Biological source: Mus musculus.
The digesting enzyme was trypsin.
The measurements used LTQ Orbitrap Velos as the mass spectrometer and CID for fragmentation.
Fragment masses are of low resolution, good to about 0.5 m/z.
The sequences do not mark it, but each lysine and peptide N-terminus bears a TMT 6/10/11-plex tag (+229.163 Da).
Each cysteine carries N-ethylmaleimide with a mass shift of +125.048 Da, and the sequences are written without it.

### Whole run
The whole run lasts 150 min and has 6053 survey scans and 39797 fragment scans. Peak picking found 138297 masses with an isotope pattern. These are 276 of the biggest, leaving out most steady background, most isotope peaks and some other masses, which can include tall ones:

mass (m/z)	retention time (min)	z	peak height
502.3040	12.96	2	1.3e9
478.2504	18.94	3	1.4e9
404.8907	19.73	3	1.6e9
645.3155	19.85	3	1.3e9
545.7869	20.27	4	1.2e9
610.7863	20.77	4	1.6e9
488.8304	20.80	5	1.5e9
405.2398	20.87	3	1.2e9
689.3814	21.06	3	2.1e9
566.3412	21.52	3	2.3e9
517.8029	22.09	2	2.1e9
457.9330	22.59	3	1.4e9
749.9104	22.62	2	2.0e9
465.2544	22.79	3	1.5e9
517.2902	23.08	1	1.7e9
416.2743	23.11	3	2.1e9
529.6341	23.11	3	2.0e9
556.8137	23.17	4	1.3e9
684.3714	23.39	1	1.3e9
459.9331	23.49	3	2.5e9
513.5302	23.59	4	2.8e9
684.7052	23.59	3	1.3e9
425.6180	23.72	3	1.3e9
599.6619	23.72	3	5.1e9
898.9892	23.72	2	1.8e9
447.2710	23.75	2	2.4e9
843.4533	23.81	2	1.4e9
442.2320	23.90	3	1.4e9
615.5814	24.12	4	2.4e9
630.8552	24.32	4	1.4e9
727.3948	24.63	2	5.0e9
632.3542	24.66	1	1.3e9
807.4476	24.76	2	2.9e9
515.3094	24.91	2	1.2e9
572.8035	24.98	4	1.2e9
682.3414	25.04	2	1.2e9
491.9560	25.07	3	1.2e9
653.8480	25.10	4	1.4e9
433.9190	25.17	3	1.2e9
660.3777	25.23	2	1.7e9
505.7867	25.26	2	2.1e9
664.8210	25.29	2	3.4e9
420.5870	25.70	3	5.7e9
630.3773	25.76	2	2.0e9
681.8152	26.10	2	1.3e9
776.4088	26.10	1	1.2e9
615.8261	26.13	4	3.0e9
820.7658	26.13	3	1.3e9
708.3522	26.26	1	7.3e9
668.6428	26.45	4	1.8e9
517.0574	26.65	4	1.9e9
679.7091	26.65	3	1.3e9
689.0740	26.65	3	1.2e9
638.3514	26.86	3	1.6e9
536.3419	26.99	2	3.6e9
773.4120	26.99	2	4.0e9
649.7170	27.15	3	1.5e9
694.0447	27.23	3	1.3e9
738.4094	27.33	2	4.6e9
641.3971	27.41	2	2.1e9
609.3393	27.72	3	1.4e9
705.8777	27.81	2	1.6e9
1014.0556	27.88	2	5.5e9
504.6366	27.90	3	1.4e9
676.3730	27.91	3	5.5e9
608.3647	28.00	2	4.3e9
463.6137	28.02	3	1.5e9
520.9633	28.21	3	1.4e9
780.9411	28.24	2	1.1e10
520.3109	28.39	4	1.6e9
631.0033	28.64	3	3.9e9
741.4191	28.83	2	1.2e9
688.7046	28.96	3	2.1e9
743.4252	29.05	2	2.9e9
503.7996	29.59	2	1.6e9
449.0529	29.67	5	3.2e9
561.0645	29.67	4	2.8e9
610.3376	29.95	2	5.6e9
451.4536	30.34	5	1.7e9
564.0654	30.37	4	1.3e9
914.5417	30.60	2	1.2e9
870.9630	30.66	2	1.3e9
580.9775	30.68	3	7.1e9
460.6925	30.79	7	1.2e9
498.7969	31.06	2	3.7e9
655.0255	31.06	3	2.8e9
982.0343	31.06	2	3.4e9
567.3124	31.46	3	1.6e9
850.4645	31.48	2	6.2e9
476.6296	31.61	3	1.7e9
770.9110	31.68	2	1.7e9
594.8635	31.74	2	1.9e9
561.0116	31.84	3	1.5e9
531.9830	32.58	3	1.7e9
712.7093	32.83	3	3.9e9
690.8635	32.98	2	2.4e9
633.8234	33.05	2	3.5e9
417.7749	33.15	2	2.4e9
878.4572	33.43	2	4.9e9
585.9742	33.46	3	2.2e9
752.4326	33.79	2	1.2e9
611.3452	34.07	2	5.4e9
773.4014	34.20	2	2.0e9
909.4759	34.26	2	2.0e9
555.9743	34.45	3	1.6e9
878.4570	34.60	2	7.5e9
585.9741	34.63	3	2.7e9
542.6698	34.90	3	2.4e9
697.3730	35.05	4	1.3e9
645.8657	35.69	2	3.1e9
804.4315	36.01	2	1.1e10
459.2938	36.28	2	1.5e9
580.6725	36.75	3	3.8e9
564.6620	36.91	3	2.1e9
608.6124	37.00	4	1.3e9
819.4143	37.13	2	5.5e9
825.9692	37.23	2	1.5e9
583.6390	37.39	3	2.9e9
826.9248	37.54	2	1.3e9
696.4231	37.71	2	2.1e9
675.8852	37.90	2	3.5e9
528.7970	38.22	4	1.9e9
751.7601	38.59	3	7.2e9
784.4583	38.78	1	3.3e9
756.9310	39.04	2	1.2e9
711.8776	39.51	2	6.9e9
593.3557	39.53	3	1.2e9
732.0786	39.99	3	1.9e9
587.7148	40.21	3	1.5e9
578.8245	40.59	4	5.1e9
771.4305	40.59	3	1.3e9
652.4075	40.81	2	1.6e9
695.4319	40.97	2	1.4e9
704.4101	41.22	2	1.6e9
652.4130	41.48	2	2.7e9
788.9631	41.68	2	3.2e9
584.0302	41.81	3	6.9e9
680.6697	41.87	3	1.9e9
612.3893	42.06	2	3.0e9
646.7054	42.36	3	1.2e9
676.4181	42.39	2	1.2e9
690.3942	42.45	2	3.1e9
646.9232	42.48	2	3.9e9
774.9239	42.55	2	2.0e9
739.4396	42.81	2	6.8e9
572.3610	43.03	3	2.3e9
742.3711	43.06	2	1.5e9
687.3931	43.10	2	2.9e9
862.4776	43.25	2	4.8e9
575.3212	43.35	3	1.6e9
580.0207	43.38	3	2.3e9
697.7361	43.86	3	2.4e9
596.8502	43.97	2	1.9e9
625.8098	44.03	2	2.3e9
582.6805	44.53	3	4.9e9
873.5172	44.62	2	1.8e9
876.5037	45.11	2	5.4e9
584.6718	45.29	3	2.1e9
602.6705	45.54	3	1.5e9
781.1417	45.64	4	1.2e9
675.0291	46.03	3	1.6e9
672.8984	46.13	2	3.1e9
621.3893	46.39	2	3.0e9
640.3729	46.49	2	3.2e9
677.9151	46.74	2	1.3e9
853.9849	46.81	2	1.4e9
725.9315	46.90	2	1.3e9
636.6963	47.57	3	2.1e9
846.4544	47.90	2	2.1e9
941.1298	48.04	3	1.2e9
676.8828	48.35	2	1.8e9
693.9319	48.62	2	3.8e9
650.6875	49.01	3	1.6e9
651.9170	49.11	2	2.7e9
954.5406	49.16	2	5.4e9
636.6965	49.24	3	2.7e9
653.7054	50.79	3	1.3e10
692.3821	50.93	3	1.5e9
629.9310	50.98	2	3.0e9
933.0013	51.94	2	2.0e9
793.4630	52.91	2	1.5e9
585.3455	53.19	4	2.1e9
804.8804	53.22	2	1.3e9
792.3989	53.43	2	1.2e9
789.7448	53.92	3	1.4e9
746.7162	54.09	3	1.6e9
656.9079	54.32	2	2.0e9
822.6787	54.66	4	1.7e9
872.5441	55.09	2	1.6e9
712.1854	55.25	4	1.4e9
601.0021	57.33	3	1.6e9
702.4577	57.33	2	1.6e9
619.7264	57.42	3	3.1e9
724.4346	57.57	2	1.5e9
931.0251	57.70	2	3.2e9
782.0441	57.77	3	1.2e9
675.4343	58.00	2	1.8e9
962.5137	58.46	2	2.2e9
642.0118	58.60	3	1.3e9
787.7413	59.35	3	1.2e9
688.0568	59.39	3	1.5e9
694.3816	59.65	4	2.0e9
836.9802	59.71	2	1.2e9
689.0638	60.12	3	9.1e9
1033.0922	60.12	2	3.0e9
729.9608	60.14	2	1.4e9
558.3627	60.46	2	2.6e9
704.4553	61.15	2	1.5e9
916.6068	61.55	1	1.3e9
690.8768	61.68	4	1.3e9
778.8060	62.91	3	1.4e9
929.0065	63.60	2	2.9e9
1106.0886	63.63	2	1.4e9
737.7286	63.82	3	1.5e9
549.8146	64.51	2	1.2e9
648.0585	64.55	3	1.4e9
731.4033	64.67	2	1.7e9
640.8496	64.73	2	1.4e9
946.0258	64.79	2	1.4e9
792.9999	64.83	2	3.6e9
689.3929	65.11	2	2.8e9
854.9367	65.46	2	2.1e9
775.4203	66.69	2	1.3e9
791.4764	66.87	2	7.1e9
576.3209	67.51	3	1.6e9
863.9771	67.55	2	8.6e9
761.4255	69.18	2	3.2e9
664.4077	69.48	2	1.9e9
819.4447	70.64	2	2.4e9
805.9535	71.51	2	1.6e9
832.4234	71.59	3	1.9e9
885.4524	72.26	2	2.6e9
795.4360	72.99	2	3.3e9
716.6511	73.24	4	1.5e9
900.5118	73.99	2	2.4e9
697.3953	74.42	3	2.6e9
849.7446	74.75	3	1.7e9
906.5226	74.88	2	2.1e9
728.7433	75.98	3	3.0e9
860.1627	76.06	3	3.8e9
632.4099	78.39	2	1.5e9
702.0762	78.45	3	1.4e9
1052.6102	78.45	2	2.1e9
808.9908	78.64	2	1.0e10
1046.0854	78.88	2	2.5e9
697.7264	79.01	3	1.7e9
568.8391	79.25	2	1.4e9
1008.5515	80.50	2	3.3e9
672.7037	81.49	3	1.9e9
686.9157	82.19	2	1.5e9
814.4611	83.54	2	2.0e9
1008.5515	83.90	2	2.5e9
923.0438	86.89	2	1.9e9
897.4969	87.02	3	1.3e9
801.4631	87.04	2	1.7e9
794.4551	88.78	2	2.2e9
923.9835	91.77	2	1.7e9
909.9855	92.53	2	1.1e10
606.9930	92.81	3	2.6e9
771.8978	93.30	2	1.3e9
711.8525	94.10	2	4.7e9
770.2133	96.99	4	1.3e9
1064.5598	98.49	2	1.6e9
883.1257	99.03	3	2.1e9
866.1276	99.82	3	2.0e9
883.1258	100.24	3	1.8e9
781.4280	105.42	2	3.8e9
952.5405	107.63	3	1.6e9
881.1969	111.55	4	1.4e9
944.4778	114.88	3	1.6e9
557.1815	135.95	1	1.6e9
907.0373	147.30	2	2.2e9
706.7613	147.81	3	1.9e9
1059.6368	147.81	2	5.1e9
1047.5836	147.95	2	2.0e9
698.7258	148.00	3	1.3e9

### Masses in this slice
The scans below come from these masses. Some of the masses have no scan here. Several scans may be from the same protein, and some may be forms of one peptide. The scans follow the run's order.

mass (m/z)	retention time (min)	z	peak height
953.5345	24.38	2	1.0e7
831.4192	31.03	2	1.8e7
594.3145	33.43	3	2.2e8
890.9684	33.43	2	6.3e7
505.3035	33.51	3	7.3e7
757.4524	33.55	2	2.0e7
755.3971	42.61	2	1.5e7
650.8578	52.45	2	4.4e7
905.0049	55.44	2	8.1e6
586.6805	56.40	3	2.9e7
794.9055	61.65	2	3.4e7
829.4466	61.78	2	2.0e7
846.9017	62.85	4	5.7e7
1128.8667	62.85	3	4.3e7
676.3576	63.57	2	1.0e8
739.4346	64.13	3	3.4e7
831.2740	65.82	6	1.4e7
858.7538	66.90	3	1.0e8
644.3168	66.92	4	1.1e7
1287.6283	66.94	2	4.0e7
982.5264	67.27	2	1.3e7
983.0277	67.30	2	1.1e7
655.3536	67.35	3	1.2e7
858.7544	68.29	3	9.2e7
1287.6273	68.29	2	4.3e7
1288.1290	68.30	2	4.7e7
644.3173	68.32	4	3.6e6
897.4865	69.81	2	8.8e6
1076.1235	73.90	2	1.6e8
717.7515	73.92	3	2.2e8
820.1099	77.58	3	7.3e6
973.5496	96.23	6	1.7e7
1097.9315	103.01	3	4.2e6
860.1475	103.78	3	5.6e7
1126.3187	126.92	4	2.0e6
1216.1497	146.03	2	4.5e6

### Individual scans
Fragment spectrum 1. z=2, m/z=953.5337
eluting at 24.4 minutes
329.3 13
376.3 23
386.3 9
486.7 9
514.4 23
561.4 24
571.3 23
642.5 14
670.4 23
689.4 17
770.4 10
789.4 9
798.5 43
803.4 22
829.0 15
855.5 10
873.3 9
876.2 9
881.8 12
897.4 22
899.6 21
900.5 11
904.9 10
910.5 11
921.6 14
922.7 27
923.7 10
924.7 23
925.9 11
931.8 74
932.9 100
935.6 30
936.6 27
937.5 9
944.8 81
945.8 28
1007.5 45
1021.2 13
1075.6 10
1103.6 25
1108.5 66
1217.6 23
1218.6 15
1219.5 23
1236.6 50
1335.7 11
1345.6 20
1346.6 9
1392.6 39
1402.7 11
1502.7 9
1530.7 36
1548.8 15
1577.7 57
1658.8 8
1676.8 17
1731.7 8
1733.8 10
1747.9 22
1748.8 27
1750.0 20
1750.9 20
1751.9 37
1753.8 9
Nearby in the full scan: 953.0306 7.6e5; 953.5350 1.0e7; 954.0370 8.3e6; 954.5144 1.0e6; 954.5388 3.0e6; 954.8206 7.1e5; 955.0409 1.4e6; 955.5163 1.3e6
Call: VGQGVQTGFNQGQK
Estimated confidence: confident
Annotation: 329.3 b1; 376.3 y1; 386.3 b2; 514.4 b3; 561.4 y3; 571.3 b4; 642.5 a5; 670.4 b5; 689.4 y4; 770.4 a6; 789.4 y13++; 798.5 b6; 803.4 y5; 899.6 b7; 900.5 b7 isotope; 944.8 prec-H2O++; 1007.5 y7; 1075.6 a9; 1103.6 b9; 1108.5 y8; 1217.6 b10; 1219.5 y9-NH3; 1236.6 y9; 1335.7 y10; 1345.6 b11; 1346.6 b11 isotope; 1392.6 y11; 1402.7 b12; 1530.7 b13; 1577.7 y13

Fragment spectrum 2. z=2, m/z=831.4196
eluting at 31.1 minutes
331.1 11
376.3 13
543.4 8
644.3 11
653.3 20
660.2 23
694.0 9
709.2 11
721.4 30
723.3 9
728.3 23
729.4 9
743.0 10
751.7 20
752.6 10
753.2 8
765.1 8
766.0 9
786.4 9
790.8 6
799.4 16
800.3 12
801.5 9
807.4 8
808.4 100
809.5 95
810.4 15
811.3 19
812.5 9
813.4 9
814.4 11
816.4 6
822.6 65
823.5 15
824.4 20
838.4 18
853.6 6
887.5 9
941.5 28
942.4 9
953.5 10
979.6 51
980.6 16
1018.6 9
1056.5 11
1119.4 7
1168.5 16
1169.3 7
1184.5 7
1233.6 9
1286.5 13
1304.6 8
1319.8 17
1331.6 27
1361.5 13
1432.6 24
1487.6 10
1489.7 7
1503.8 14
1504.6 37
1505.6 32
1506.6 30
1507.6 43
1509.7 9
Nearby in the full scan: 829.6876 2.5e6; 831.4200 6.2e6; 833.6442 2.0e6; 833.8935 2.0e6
Call: TYSQDCSFK
Estimated confidence: probable
Annotation: 331.1 b1; 376.3 y1; 709.2 b4; 807.4 b5-NH3; 822.6 prec-H2O++; 824.4 b5; 838.4 y4; 953.5 y5; 1168.5 y7; 1169.3 y7 isotope; 1286.5 b8; 1331.6 y8

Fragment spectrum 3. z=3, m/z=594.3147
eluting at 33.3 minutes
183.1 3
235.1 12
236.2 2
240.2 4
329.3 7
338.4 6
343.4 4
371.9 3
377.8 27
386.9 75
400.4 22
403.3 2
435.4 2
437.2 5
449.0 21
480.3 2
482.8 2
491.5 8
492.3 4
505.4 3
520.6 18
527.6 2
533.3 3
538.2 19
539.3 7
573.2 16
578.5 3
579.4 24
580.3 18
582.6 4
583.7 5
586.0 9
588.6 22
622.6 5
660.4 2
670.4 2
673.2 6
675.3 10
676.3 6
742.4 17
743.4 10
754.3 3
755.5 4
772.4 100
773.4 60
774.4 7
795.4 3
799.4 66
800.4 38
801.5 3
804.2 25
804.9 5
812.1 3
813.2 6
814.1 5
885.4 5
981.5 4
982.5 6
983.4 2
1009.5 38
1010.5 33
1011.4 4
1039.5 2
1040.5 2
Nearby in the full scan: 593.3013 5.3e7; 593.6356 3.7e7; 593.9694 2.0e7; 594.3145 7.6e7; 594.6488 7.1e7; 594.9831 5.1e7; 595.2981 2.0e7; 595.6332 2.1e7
Call: SYVYGPIPHTFDR
Estimated confidence: confident
Annotation: 377.8 y6-H2O++; 386.9 y6++; 400.4 b5++; 437.2 y3; 449.0 b6++; 480.3 b2; 491.5 y8++; 505.4 b7++; 520.6 y9++; 538.2 y4; 539.3 y4 isotope; 579.4 b3; 588.6 prec-H2O+++; 675.3 y5; 742.4 b4; 743.4 b4 isotope; 754.3 y6-H2O; 772.4 y6; 773.4 y6 isotope; 799.4 b5; 800.4 b5 isotope; 804.2 b12++; 885.4 y7; 982.5 y8; 983.4 y8 isotope; 1009.5 b7; 1039.5 y9

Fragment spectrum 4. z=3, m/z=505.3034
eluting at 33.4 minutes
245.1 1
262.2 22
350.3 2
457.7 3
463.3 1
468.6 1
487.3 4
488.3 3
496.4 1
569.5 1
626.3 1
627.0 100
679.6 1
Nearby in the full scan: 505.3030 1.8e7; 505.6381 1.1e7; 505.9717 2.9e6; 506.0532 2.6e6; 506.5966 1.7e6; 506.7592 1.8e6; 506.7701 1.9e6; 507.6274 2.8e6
Call: LSLRPELVDSR
Estimated confidence: probable
Annotation: 262.2 y2; 627.0 b9++

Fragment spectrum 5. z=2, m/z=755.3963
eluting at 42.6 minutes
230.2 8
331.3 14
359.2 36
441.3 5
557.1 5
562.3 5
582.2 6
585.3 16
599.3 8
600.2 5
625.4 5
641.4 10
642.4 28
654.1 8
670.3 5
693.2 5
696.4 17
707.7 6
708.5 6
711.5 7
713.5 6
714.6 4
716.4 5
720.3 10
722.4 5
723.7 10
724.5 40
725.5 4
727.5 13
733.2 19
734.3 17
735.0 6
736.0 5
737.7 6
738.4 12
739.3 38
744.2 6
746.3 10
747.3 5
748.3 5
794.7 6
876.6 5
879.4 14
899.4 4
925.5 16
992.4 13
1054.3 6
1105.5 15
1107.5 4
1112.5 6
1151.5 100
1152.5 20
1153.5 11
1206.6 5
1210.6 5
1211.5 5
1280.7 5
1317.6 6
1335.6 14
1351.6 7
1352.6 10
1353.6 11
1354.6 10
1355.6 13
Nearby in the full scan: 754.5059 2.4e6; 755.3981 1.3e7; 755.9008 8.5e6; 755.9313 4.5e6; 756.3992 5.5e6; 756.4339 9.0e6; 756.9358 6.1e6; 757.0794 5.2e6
Call: EPEYMLLTER
Estimated confidence: confident
Annotation: 331.3 a1; 359.2 b1; 585.3 b3; 720.3 a4; 746.3 prec-H2O++; 748.3 b4; 879.4 b5; 925.5 y7; 992.4 b6; 1054.3 y8; 1105.5 b7; 1151.5 y9; 1152.5 y9 isotope; 1206.6 b8; 1317.6 b9-H2O; 1335.6 b9

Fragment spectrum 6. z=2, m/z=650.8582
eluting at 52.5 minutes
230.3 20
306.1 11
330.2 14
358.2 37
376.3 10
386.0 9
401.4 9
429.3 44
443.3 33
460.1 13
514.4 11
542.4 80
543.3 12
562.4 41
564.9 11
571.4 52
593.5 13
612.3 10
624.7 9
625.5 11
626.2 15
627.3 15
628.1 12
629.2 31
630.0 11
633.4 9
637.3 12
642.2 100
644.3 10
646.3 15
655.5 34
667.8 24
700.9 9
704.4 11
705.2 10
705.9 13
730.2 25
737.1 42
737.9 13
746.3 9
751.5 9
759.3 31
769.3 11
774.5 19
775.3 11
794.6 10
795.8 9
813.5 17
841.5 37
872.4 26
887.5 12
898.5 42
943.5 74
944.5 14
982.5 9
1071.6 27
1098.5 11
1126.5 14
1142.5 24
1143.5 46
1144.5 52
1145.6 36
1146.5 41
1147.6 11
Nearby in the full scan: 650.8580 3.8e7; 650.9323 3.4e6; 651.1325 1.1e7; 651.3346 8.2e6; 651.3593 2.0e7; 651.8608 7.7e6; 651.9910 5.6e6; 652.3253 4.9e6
Call: QALLWGCR
Estimated confidence: confident
Annotation: 330.2 a1; 358.2 b1; 429.3 b2; 460.1 y3; 514.4 a3; 542.4 b3; 543.3 b3 isotope; 642.2 prec-H2O++; 646.3 y4; 655.5 b4; 759.3 y5; 813.5 a5; 841.5 b5; 872.4 y6; 898.5 b6; 943.5 y7; 944.5 y7 isotope; 1126.5 b7

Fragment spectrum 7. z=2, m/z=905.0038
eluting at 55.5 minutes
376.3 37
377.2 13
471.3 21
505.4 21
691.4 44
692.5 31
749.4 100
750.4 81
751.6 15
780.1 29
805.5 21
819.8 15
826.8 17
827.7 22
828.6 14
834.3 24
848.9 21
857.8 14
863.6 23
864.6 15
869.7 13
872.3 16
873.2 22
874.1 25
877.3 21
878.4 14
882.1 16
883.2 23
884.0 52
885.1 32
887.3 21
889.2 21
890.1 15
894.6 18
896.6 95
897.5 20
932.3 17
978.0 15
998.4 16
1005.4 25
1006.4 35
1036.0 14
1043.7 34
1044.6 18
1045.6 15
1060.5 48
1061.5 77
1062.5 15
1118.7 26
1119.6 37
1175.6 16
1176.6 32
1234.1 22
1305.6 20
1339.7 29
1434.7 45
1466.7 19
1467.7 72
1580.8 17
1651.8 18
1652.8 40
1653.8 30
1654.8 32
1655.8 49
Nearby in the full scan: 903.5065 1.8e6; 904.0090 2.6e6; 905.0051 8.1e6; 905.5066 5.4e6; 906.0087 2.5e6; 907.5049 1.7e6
Call: IGAYDQQIWEK
Estimated confidence: confident
Annotation: 376.3 y1; 377.2 y1 isotope; 471.3 b3; 505.4 y2; 691.4 y3; 749.4 b5; 877.3 b6; 878.4 b6 isotope; 1005.4 b7; 1060.5 y6; 1118.7 b8; 1175.6 y7; 1466.7 y10

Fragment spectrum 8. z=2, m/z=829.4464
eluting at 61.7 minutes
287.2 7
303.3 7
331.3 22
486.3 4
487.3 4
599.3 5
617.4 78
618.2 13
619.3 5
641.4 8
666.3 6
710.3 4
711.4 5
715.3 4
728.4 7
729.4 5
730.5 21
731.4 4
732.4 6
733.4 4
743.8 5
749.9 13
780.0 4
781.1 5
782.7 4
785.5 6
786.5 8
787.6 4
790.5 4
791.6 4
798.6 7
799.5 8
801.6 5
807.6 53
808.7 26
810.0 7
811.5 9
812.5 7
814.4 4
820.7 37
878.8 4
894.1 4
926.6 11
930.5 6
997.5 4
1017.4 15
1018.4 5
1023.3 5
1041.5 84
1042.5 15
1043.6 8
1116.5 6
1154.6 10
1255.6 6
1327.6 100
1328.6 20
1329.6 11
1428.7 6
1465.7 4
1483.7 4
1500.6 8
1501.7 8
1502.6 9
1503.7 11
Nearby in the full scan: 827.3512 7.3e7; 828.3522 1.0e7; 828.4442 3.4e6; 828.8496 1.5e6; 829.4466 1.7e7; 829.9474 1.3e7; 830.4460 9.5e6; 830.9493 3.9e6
Call: TPNVSVVDLTCR
Estimated confidence: confident
Annotation: 303.3 a1; 331.3 b1; 486.3 y3-H2O; 599.3 y4-H2O; 617.4 y4; 618.2 y4 isotope; 641.4 b4; 710.3 b5-H2O; 711.4 b5-NH3; 715.3 y5-NH3; 728.4 b5; 732.4 y5; 799.5 a6; 814.4 y6-NH3; 820.7 prec-H2O++; 926.6 b7; 930.5 y7; 1017.4 y8; 1018.4 y8 isotope; 1041.5 b8; 1042.5 b8 isotope; 1116.5 y9; 1154.6 b9; 1255.6 b10; 1327.6 y11; 1328.6 y11 isotope; 1465.7 b11-H2O; 1483.7 b11

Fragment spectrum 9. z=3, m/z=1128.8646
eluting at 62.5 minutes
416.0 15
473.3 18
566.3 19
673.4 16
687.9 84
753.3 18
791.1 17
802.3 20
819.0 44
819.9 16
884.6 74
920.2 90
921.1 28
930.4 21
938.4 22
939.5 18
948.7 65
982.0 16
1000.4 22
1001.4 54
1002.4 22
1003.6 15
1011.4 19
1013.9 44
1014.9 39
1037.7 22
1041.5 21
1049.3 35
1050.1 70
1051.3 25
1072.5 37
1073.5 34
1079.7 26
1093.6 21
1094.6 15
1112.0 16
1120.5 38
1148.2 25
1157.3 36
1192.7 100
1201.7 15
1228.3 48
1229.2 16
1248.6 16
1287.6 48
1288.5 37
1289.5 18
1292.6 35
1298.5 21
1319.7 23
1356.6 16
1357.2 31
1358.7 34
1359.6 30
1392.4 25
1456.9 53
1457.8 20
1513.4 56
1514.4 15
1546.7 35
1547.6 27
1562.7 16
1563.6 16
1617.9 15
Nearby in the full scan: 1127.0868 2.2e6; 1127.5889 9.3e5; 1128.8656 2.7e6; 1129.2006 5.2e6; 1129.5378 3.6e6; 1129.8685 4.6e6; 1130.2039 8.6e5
Call: KQDDADQDMMMAGMASQAAQEAELNAR
Estimated confidence: confident
Annotation: 416.0 b3++; 473.3 y4; 566.3 b6++; 673.4 y6; 687.9 b8++; 753.3 b9++; 802.3 y7; 819.0 b10++; 884.6 b11++; 920.2 b12++; 930.4 y8; 948.7 b13++; 1001.4 y9; 1002.4 y9 isotope; 1013.9 b14++; 1049.3 b15++; 1072.5 y10; 1157.3 b17++; 1192.7 b18++; 1228.3 b19++; 1287.6 y12; 1288.5 y12 isotope; 1356.6 b21++ or b8-H2O; 1358.7 y13; 1359.6 y13 isotope; 1392.4 b22++; 1456.9 b23++; 1513.4 b24++; 1546.7 y15; 1547.6 y15 isotope

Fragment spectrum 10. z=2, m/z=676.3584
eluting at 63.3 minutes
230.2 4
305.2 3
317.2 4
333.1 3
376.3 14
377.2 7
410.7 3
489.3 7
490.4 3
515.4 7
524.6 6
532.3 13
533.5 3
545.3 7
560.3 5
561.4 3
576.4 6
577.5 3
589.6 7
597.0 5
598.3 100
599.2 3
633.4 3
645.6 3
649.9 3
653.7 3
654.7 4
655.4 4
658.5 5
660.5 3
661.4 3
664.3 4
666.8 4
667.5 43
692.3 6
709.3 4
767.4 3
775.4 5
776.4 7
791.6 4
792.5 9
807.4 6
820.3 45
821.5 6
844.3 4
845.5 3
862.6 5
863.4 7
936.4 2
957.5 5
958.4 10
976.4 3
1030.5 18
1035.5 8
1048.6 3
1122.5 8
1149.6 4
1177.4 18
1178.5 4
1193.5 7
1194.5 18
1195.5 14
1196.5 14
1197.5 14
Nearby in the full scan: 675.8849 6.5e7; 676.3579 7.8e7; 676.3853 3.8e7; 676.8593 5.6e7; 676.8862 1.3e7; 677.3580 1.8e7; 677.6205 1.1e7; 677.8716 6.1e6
Call: SCFQPLFR
Estimated confidence: confident
Annotation: 305.2 y2-NH3; 317.2 b1; 532.3 y4; 533.5 y4 isotope; 545.3 b2; 660.5 y5; 664.3 a3; 667.5 prec-H2O++; 692.3 b3; 807.4 y6; 820.3 b4; 821.5 b4 isotope; 1030.5 b6; 1035.5 y7; 1149.6 a7; 1177.4 b7; 1178.5 b7 isotope

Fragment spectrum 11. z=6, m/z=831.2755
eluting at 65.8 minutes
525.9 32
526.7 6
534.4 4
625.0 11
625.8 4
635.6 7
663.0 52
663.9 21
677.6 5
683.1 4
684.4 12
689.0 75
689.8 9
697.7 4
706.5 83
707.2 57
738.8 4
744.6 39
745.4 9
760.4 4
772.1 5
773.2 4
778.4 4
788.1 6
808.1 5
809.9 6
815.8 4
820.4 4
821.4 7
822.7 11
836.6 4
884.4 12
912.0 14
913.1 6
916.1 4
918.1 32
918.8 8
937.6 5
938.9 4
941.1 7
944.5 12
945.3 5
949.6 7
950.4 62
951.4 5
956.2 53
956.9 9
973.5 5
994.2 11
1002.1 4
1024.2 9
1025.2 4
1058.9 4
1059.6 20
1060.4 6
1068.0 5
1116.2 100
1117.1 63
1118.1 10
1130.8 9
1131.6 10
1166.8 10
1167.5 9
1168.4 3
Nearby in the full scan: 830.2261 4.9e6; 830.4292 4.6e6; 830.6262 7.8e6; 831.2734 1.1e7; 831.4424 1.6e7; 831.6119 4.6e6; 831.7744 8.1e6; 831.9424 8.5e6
Call: unidentified

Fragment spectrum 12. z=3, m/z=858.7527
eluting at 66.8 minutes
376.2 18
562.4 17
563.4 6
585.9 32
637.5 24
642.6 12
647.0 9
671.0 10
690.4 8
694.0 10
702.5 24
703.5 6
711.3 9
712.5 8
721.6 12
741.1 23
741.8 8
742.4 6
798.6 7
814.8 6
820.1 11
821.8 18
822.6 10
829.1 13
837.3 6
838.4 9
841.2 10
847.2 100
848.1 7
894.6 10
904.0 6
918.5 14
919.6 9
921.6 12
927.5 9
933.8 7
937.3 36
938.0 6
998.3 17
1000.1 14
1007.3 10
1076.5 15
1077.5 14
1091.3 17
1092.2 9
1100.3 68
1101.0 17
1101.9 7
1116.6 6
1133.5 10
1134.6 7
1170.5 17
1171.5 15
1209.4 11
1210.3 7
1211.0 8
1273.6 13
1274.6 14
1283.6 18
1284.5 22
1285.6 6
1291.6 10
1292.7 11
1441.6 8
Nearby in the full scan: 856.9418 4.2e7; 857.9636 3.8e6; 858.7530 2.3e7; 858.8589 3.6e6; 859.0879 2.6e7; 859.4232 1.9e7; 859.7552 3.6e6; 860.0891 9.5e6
Call: GPCVSENEIGTGGTCQWK
Estimated confidence: confident
Annotation: 376.2 y1; 562.4 y2; 563.4 y2 isotope; 585.9 b8++; 642.6 b9++; 671.0 b10++; 690.4 y3; 694.0 y10-H2O++; 711.3 b4; 721.6 b11++; 741.1 b12-H2O++; 798.6 b5; 820.1 b14-H2O++; 829.1 b14++; 918.5 y4; 919.6 y4 isotope; 927.5 b6; 1007.3 b16++; 1076.5 y6; 1100.3 b17++; 1116.6 y7-NH3; 1133.5 y7; 1134.6 y7 isotope; 1170.5 b8; 1171.5 b8 isotope; 1273.6 y9-H2O; 1274.6 y9-NH3; 1283.6 b9; 1291.6 y9; 1441.6 b11

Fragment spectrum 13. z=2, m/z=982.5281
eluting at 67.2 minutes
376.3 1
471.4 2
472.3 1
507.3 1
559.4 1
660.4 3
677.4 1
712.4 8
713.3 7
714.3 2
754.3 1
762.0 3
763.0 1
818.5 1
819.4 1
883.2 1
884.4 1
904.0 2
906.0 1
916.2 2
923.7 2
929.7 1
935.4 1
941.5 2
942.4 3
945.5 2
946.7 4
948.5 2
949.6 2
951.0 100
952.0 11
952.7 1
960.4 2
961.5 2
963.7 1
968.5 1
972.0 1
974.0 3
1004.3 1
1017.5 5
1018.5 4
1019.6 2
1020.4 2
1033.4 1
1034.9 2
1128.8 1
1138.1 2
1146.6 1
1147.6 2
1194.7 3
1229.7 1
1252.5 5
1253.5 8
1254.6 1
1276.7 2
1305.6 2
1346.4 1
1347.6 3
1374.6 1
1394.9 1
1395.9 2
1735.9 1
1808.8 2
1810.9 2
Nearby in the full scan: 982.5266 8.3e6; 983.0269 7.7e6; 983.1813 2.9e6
Call: QLM[Oxidation]AEEGPWGLMK
Estimated confidence: probable
Annotation: 660.4 y4-NH3; 942.4 y6-H2O; 1017.5 y7

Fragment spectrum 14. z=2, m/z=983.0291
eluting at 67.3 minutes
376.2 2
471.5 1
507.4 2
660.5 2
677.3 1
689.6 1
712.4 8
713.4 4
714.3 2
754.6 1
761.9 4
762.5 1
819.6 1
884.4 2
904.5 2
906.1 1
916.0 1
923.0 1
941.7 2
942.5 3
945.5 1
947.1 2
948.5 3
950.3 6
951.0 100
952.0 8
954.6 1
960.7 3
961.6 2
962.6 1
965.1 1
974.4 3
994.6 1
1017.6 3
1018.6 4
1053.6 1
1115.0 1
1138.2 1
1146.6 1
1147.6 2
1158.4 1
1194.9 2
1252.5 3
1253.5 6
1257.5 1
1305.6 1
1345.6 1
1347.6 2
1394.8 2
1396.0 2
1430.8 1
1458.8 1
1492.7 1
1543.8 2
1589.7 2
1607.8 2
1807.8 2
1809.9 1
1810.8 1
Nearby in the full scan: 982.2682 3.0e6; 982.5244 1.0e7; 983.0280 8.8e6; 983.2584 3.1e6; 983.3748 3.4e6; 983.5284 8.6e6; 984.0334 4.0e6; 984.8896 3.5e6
Call: QLM[Oxidation]AEEGPWGLMK with an M+1 precursor
Estimated confidence: probable
Annotation: 660.5 y4-NH3; 942.5 y6-H2O; 960.7 y6; 961.6 y6 isotope; 1017.6 y7

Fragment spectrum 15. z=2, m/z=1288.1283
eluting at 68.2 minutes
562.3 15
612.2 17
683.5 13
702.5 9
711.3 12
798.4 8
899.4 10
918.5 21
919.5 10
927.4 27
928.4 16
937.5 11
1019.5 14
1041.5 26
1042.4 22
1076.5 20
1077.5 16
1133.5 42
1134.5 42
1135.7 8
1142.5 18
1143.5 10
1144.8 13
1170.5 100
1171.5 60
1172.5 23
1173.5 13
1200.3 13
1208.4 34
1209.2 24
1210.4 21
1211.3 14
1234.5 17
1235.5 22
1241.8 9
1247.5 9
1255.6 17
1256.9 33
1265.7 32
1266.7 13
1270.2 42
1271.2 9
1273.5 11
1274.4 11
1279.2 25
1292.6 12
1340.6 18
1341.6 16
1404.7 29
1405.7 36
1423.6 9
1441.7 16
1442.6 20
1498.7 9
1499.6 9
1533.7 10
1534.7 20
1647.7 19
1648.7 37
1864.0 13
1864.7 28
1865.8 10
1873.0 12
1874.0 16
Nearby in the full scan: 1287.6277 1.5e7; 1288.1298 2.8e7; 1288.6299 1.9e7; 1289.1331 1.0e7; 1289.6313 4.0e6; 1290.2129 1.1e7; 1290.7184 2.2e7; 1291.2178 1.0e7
Call: GPCVSENEIGTGGTCQWK with an M+1 precursor
Estimated confidence: confident
Annotation: 562.3 y2; 612.2 b3; 711.3 b4; 798.4 b5; 899.4 a6; 918.5 y4; 919.5 y4 isotope; 927.4 b6; 928.4 b6 isotope; 1019.5 y5; 1041.5 b7; 1042.4 b7 isotope; 1076.5 y6; 1077.5 y6 isotope; 1133.5 y7; 1142.5 a8; 1170.5 b8; 1171.5 b8 isotope; 1234.5 y8; 1255.6 a9; 1340.6 b10; 1341.6 b10 isotope; 1404.7 y10; 1423.6 b11-H2O; 1441.7 b11; 1498.7 b12; 1499.6 b12 isotope; 1533.7 y11; 1647.7 y12; 1864.0 y14

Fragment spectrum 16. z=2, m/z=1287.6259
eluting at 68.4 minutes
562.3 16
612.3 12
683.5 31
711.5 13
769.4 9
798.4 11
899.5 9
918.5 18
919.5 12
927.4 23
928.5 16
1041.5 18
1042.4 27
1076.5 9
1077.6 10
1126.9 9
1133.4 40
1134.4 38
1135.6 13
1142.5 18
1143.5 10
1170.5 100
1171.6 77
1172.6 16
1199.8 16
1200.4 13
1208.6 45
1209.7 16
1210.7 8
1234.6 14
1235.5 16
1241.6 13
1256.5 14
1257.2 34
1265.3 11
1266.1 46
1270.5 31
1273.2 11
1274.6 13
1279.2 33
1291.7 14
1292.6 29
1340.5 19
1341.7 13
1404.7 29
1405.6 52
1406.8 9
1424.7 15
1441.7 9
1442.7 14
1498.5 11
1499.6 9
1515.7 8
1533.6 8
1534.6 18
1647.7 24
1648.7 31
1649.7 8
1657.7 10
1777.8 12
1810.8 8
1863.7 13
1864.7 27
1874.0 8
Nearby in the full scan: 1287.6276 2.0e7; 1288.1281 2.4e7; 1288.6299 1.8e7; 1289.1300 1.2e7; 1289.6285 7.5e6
Same neutral mass as scan 12, at another charge, but 2 min later. The peaks in common include that scan's b6, b8, b11, y2, y4, y6, y7 and y9.
Call: GPCVSENEIGTGGTCQWK
Estimated confidence: confident
Annotation: 562.3 y2; 612.3 b3; 798.4 b5; 918.5 y4; 919.5 y4 isotope; 927.4 b6; 928.5 b6 isotope; 1041.5 b7; 1076.5 y6; 1133.4 y7; 1142.5 a8; 1170.5 b8; 1171.6 b8 isotope; 1234.6 y8; 1274.6 y9-NH3; 1291.7 y9; 1340.5 b10; 1341.7 b10 isotope; 1404.7 y10; 1424.7 b11-NH3; 1441.7 b11; 1498.5 b12; 1499.6 b12 isotope; 1515.7 y11-H2O; 1533.6 y11; 1647.7 y12

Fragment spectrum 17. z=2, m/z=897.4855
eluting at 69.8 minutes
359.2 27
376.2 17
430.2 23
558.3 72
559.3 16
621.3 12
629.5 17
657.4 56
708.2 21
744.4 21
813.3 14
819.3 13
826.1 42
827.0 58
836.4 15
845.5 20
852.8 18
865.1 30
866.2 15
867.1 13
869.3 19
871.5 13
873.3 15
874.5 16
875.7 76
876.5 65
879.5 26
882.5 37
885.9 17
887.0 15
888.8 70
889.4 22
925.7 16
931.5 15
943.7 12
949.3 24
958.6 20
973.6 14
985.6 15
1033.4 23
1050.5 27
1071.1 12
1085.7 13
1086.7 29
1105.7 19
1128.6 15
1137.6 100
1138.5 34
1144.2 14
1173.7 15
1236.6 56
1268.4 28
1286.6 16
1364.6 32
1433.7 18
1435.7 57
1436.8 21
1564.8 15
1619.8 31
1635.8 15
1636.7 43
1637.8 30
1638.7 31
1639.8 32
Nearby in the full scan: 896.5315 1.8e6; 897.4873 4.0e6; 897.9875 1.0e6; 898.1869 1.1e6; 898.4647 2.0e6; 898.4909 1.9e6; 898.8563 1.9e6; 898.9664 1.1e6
Call: EAQVSTLQSLFGER
Estimated confidence: confident
Annotation: 359.2 b1; 430.2 b2; 558.3 b3; 559.3 b3 isotope; 621.3 y5; 657.4 b4; 744.4 b5; 836.4 y7; 845.5 b6; 888.8 prec-H2O++; 931.5 y8-H2O; 949.3 y8; 958.6 b7; 1050.5 y9; 1086.7 b8; 1137.6 y10; 1138.5 y10 isotope; 1173.7 b9; 1236.6 y11; 1286.6 b10; 1364.6 y12; 1433.7 b11; 1435.7 y13; 1436.8 y13 isotope; 1619.8 b13

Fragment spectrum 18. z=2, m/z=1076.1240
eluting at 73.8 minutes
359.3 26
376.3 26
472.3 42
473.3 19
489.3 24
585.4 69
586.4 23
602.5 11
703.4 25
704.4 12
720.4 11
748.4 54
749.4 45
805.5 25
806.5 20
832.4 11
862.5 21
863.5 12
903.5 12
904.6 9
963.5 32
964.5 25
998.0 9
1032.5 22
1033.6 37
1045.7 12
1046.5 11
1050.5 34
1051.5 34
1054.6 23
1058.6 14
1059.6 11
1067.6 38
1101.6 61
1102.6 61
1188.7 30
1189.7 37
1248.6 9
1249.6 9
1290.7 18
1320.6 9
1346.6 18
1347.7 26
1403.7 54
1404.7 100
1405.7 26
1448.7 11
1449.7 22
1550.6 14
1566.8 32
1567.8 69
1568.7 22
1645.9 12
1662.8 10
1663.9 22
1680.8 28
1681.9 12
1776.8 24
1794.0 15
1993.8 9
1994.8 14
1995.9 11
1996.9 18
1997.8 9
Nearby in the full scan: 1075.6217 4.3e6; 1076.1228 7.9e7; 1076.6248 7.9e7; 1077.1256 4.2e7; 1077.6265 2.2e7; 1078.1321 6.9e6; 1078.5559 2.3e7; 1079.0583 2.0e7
Call: ELLYGGTSPTAETILK
Estimated confidence: confident
Annotation: 359.3 b1 or y1-NH3; 376.3 y1; 472.3 b2; 489.3 y2; 585.4 b3; 586.4 b3 isotope; 602.5 y3; 703.4 y4; 704.4 y4 isotope; 720.4 a4; 748.4 b4; 805.5 b5; 832.4 y5; 862.5 b6; 863.5 b6 isotope; 903.5 y6; 963.5 b7; 964.5 b7 isotope; 1032.5 b8-H2O; 1050.5 b8; 1101.6 y8; 1188.7 y9; 1248.6 b10; 1346.6 y11; 1403.7 y12; 1448.7 b12; 1566.8 y13; 1662.8 b14

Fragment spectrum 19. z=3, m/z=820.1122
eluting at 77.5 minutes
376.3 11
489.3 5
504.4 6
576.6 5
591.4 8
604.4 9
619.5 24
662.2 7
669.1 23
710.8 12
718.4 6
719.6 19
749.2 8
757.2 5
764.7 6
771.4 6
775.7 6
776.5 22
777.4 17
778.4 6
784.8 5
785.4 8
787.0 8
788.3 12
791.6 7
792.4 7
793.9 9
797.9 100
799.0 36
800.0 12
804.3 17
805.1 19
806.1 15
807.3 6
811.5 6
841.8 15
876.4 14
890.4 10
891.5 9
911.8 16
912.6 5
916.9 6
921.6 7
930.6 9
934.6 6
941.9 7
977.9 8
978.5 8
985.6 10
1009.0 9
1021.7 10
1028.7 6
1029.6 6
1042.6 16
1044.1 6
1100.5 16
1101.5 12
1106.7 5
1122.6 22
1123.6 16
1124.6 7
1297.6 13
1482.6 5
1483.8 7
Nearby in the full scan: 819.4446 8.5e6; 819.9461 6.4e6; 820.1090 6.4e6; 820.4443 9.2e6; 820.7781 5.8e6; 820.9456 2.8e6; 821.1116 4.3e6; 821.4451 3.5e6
Call: DYPLPDVAHVTMLS[Formyl]ASQK
Estimated confidence: probable
Annotation: 376.3 y1; 504.4 y2; 591.4 y3; 619.5 b9++; 662.2 y4; 669.1 b10++; 718.4 b4; 719.6 b11++; 785.4 b12++; 841.8 b13++; 890.4 y6; 930.6 b6; 934.6 b15++; 977.9 b16++; 1021.7 y7; 1100.5 b8; 1101.5 b8 isotope; 1122.6 y8; 1123.6 y8 isotope

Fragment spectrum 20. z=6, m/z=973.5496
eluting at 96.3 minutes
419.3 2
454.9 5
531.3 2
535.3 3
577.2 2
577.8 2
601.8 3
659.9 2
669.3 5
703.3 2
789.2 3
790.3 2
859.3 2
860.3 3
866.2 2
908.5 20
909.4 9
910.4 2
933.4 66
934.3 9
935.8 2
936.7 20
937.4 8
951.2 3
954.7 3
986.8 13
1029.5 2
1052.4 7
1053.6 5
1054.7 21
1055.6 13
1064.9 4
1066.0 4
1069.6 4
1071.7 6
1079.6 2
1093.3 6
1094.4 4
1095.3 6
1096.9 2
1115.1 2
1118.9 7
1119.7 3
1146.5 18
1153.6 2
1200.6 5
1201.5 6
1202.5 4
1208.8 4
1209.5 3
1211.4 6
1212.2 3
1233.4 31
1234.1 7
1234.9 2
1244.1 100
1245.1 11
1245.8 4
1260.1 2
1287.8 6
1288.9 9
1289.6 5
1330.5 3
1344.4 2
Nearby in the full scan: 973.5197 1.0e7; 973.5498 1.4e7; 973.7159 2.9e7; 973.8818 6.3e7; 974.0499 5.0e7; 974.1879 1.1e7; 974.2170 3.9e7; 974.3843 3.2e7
Call: no confident match

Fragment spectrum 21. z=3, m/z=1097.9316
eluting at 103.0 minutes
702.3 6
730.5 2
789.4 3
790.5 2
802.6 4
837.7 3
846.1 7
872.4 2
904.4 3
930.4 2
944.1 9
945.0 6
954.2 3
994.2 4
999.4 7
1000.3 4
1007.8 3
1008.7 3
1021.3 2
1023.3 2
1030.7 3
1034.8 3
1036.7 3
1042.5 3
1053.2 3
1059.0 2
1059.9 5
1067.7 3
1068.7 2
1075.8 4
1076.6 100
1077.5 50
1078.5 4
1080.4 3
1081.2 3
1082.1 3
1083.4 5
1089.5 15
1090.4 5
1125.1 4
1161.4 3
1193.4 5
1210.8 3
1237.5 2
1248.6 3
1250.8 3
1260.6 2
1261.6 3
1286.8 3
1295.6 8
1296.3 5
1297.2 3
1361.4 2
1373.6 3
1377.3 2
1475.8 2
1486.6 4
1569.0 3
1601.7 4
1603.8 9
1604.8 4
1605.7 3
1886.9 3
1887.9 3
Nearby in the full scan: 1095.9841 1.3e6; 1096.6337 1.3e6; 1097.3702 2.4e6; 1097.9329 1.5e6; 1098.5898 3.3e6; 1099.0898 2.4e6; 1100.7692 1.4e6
Call: EVEDGLGLSMLIDSQNNQYILTKPR
Estimated confidence: probable
Annotation: 702.3 b4; 730.5 y4; 846.1 y12++; 872.4 b6; 1042.5 b8; 1082.1 y16++; 1210.8 y19++; 1260.6 b10; 1373.6 b11; 1475.8 y10; 1486.6 b12; 1601.7 b13; 1603.8 y11; 1604.8 y11 isotope

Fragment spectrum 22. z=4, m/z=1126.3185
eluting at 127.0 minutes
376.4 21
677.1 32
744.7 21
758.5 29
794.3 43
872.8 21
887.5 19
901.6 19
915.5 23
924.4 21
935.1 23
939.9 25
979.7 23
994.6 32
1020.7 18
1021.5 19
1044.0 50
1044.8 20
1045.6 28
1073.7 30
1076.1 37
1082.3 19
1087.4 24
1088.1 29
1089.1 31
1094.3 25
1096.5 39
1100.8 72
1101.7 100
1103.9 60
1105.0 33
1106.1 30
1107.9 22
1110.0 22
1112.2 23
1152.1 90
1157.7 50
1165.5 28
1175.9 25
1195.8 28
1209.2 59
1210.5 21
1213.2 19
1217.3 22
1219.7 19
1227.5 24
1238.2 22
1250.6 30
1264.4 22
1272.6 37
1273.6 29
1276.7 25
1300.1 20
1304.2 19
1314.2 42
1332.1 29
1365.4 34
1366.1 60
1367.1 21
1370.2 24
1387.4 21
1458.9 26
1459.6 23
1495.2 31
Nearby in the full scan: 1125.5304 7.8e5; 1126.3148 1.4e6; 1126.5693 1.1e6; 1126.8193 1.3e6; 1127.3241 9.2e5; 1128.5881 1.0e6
Call: VNPSQTHNNMYAWGQESGAPILTDDVSLQVFMDHLK with an M+1 precursor
Estimated confidence: possible
Other candidates: VN[Deamidated]PSQTHNNMYAWGQESGAPILTDDVSLQVFMDHLK (unlikely)
Annotation, assuming the first: 376.4 y1; 677.1 b10++; 758.5 b11++; 794.3 b12++; 915.5 b14++; 979.7 b15++; 1044.0 b16++; 1094.3 y27+++; 1100.8 y17++; 1272.6 y21++; 1304.2 b22-H2O++; 1365.4 y23++

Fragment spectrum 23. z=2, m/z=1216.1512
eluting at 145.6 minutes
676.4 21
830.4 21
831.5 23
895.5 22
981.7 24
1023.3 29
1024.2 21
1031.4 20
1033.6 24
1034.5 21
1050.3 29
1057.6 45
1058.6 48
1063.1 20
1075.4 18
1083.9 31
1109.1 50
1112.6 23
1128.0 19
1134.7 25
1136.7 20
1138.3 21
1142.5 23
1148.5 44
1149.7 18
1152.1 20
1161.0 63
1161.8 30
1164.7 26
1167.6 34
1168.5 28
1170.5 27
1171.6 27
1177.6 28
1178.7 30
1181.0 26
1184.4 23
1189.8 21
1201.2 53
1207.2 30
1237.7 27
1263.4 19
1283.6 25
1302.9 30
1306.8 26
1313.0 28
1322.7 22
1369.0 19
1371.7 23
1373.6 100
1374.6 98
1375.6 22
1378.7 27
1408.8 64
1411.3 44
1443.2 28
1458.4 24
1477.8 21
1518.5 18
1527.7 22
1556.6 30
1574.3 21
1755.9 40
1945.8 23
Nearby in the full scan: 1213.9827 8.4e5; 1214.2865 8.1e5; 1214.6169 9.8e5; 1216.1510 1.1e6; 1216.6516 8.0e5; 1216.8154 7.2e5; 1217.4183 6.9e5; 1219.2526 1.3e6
Call: ANAPCVIFIDELDSVGGK
Estimated confidence: probable
Annotation: 676.4 y5; 1023.3 b7; 1024.2 b7 isotope; 1033.6 y8; 1142.5 a8; 1148.5 y9; 1149.7 y9 isotope; 1170.5 b8; 1207.2 prec-H2O++; 1283.6 b9; 1408.8 y11; 1527.7 b11; 1755.9 b13; 1945.8 y15

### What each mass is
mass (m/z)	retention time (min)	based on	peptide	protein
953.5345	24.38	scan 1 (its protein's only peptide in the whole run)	VGQGVQTGFNQGQK	Sbsn (rests on one peptide)
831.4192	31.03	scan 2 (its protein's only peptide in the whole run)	TYSQDCSFK	Pbrm1 (rests on one peptide)
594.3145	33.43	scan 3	SYVYGPIPHTFDR	Cox4i1
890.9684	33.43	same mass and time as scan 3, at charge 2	SYVYGPIPHTFDR	Cox4i1
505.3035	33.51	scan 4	LSLRPELVDSR	Slc25a44
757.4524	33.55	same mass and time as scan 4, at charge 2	LSLRPELVDSR	Slc25a44
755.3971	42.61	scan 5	EPEYMLLTER	Stau1
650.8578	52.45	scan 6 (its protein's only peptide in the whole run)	QALLWGCR	Plcb3 (rests on one peptide)
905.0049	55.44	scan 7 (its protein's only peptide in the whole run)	IGAYDQQIWEK	Phtf2 (or a close relative) (rests on one peptide)
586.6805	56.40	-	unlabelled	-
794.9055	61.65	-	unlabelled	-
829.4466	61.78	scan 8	TPNVSVVDLTCR	Gapdh (or a close relative)
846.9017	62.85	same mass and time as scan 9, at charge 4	KQDDADQDMMMAGMASQAAQEAELNAR	Lamc1
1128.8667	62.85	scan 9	KQDDADQDMMMAGMASQAAQEAELNAR	Lamc1
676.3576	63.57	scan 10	SCFQPLFR	Ndrg2
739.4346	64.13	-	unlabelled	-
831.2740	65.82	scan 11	unlabelled	-
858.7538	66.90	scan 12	GPCVSENEIGTGGTCQWK	Sec23a
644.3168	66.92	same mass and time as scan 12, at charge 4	GPCVSENEIGTGGTCQWK	Sec23a
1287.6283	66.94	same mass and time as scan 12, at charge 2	GPCVSENEIGTGGTCQWK	Sec23a
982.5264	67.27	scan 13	QLM[Oxidation]AEEGPWGLMK	Slc25a44
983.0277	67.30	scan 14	QLM[Oxidation]AEEGPWGLMK with an M+1 precursor	Slc25a44
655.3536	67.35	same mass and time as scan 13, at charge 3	QLM[Oxidation]AEEGPWGLMK	Slc25a44
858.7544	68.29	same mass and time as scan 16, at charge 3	GPCVSENEIGTGGTCQWK	Sec23a
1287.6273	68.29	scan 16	GPCVSENEIGTGGTCQWK	Sec23a
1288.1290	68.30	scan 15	GPCVSENEIGTGGTCQWK with an M+1 precursor	Sec23a
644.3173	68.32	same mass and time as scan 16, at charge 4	GPCVSENEIGTGGTCQWK	Sec23a
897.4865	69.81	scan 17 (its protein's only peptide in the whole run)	EAQVSTLQSLFGER	Orc5 (rests on one peptide)
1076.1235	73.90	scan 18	ELLYGGTSPTAETILK	Stau1
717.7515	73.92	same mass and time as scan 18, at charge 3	ELLYGGTSPTAETILK	Stau1
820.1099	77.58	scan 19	DYPLPDVAHVTMLS[Formyl]ASQK	Cox4i1
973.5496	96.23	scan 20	unlabelled	-
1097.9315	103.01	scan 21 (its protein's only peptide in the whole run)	EVEDGLGLSMLIDSQNNQYILTKPR	Tmco3 (rests on one peptide)
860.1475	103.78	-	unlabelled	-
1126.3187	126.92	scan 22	VNPSQTHNNMYAWGQESGAPILTDDVSLQVFMDHLK with an M+1 precursor (only a guess)	Sec23a, if the peptide is right
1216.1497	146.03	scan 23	ANAPCVIFIDELDSVGGK	Yme1l1

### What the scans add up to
- Scans 3 and 19: 2 peptides of Cytochrome c oxidase subunit 4 isoform 1, mitochondrial (Cox4i1, P19783). These scans cover residues 43-60 and 123-135 of its 169 residues.
- Scans 4, 13 and 14: 2 peptides of Solute carrier family 25 member 44 (Slc25a44, Q8BGF9). These scans cover residues 264-276 and 302-312 of its 314 residues.
- Scans 5 and 18: 2 peptides of Double-stranded RNA-binding protein Staufen homolog 1 (Stau1, Q9Z108). These scans cover residues 212-221 and 368-383 of its 487 residues.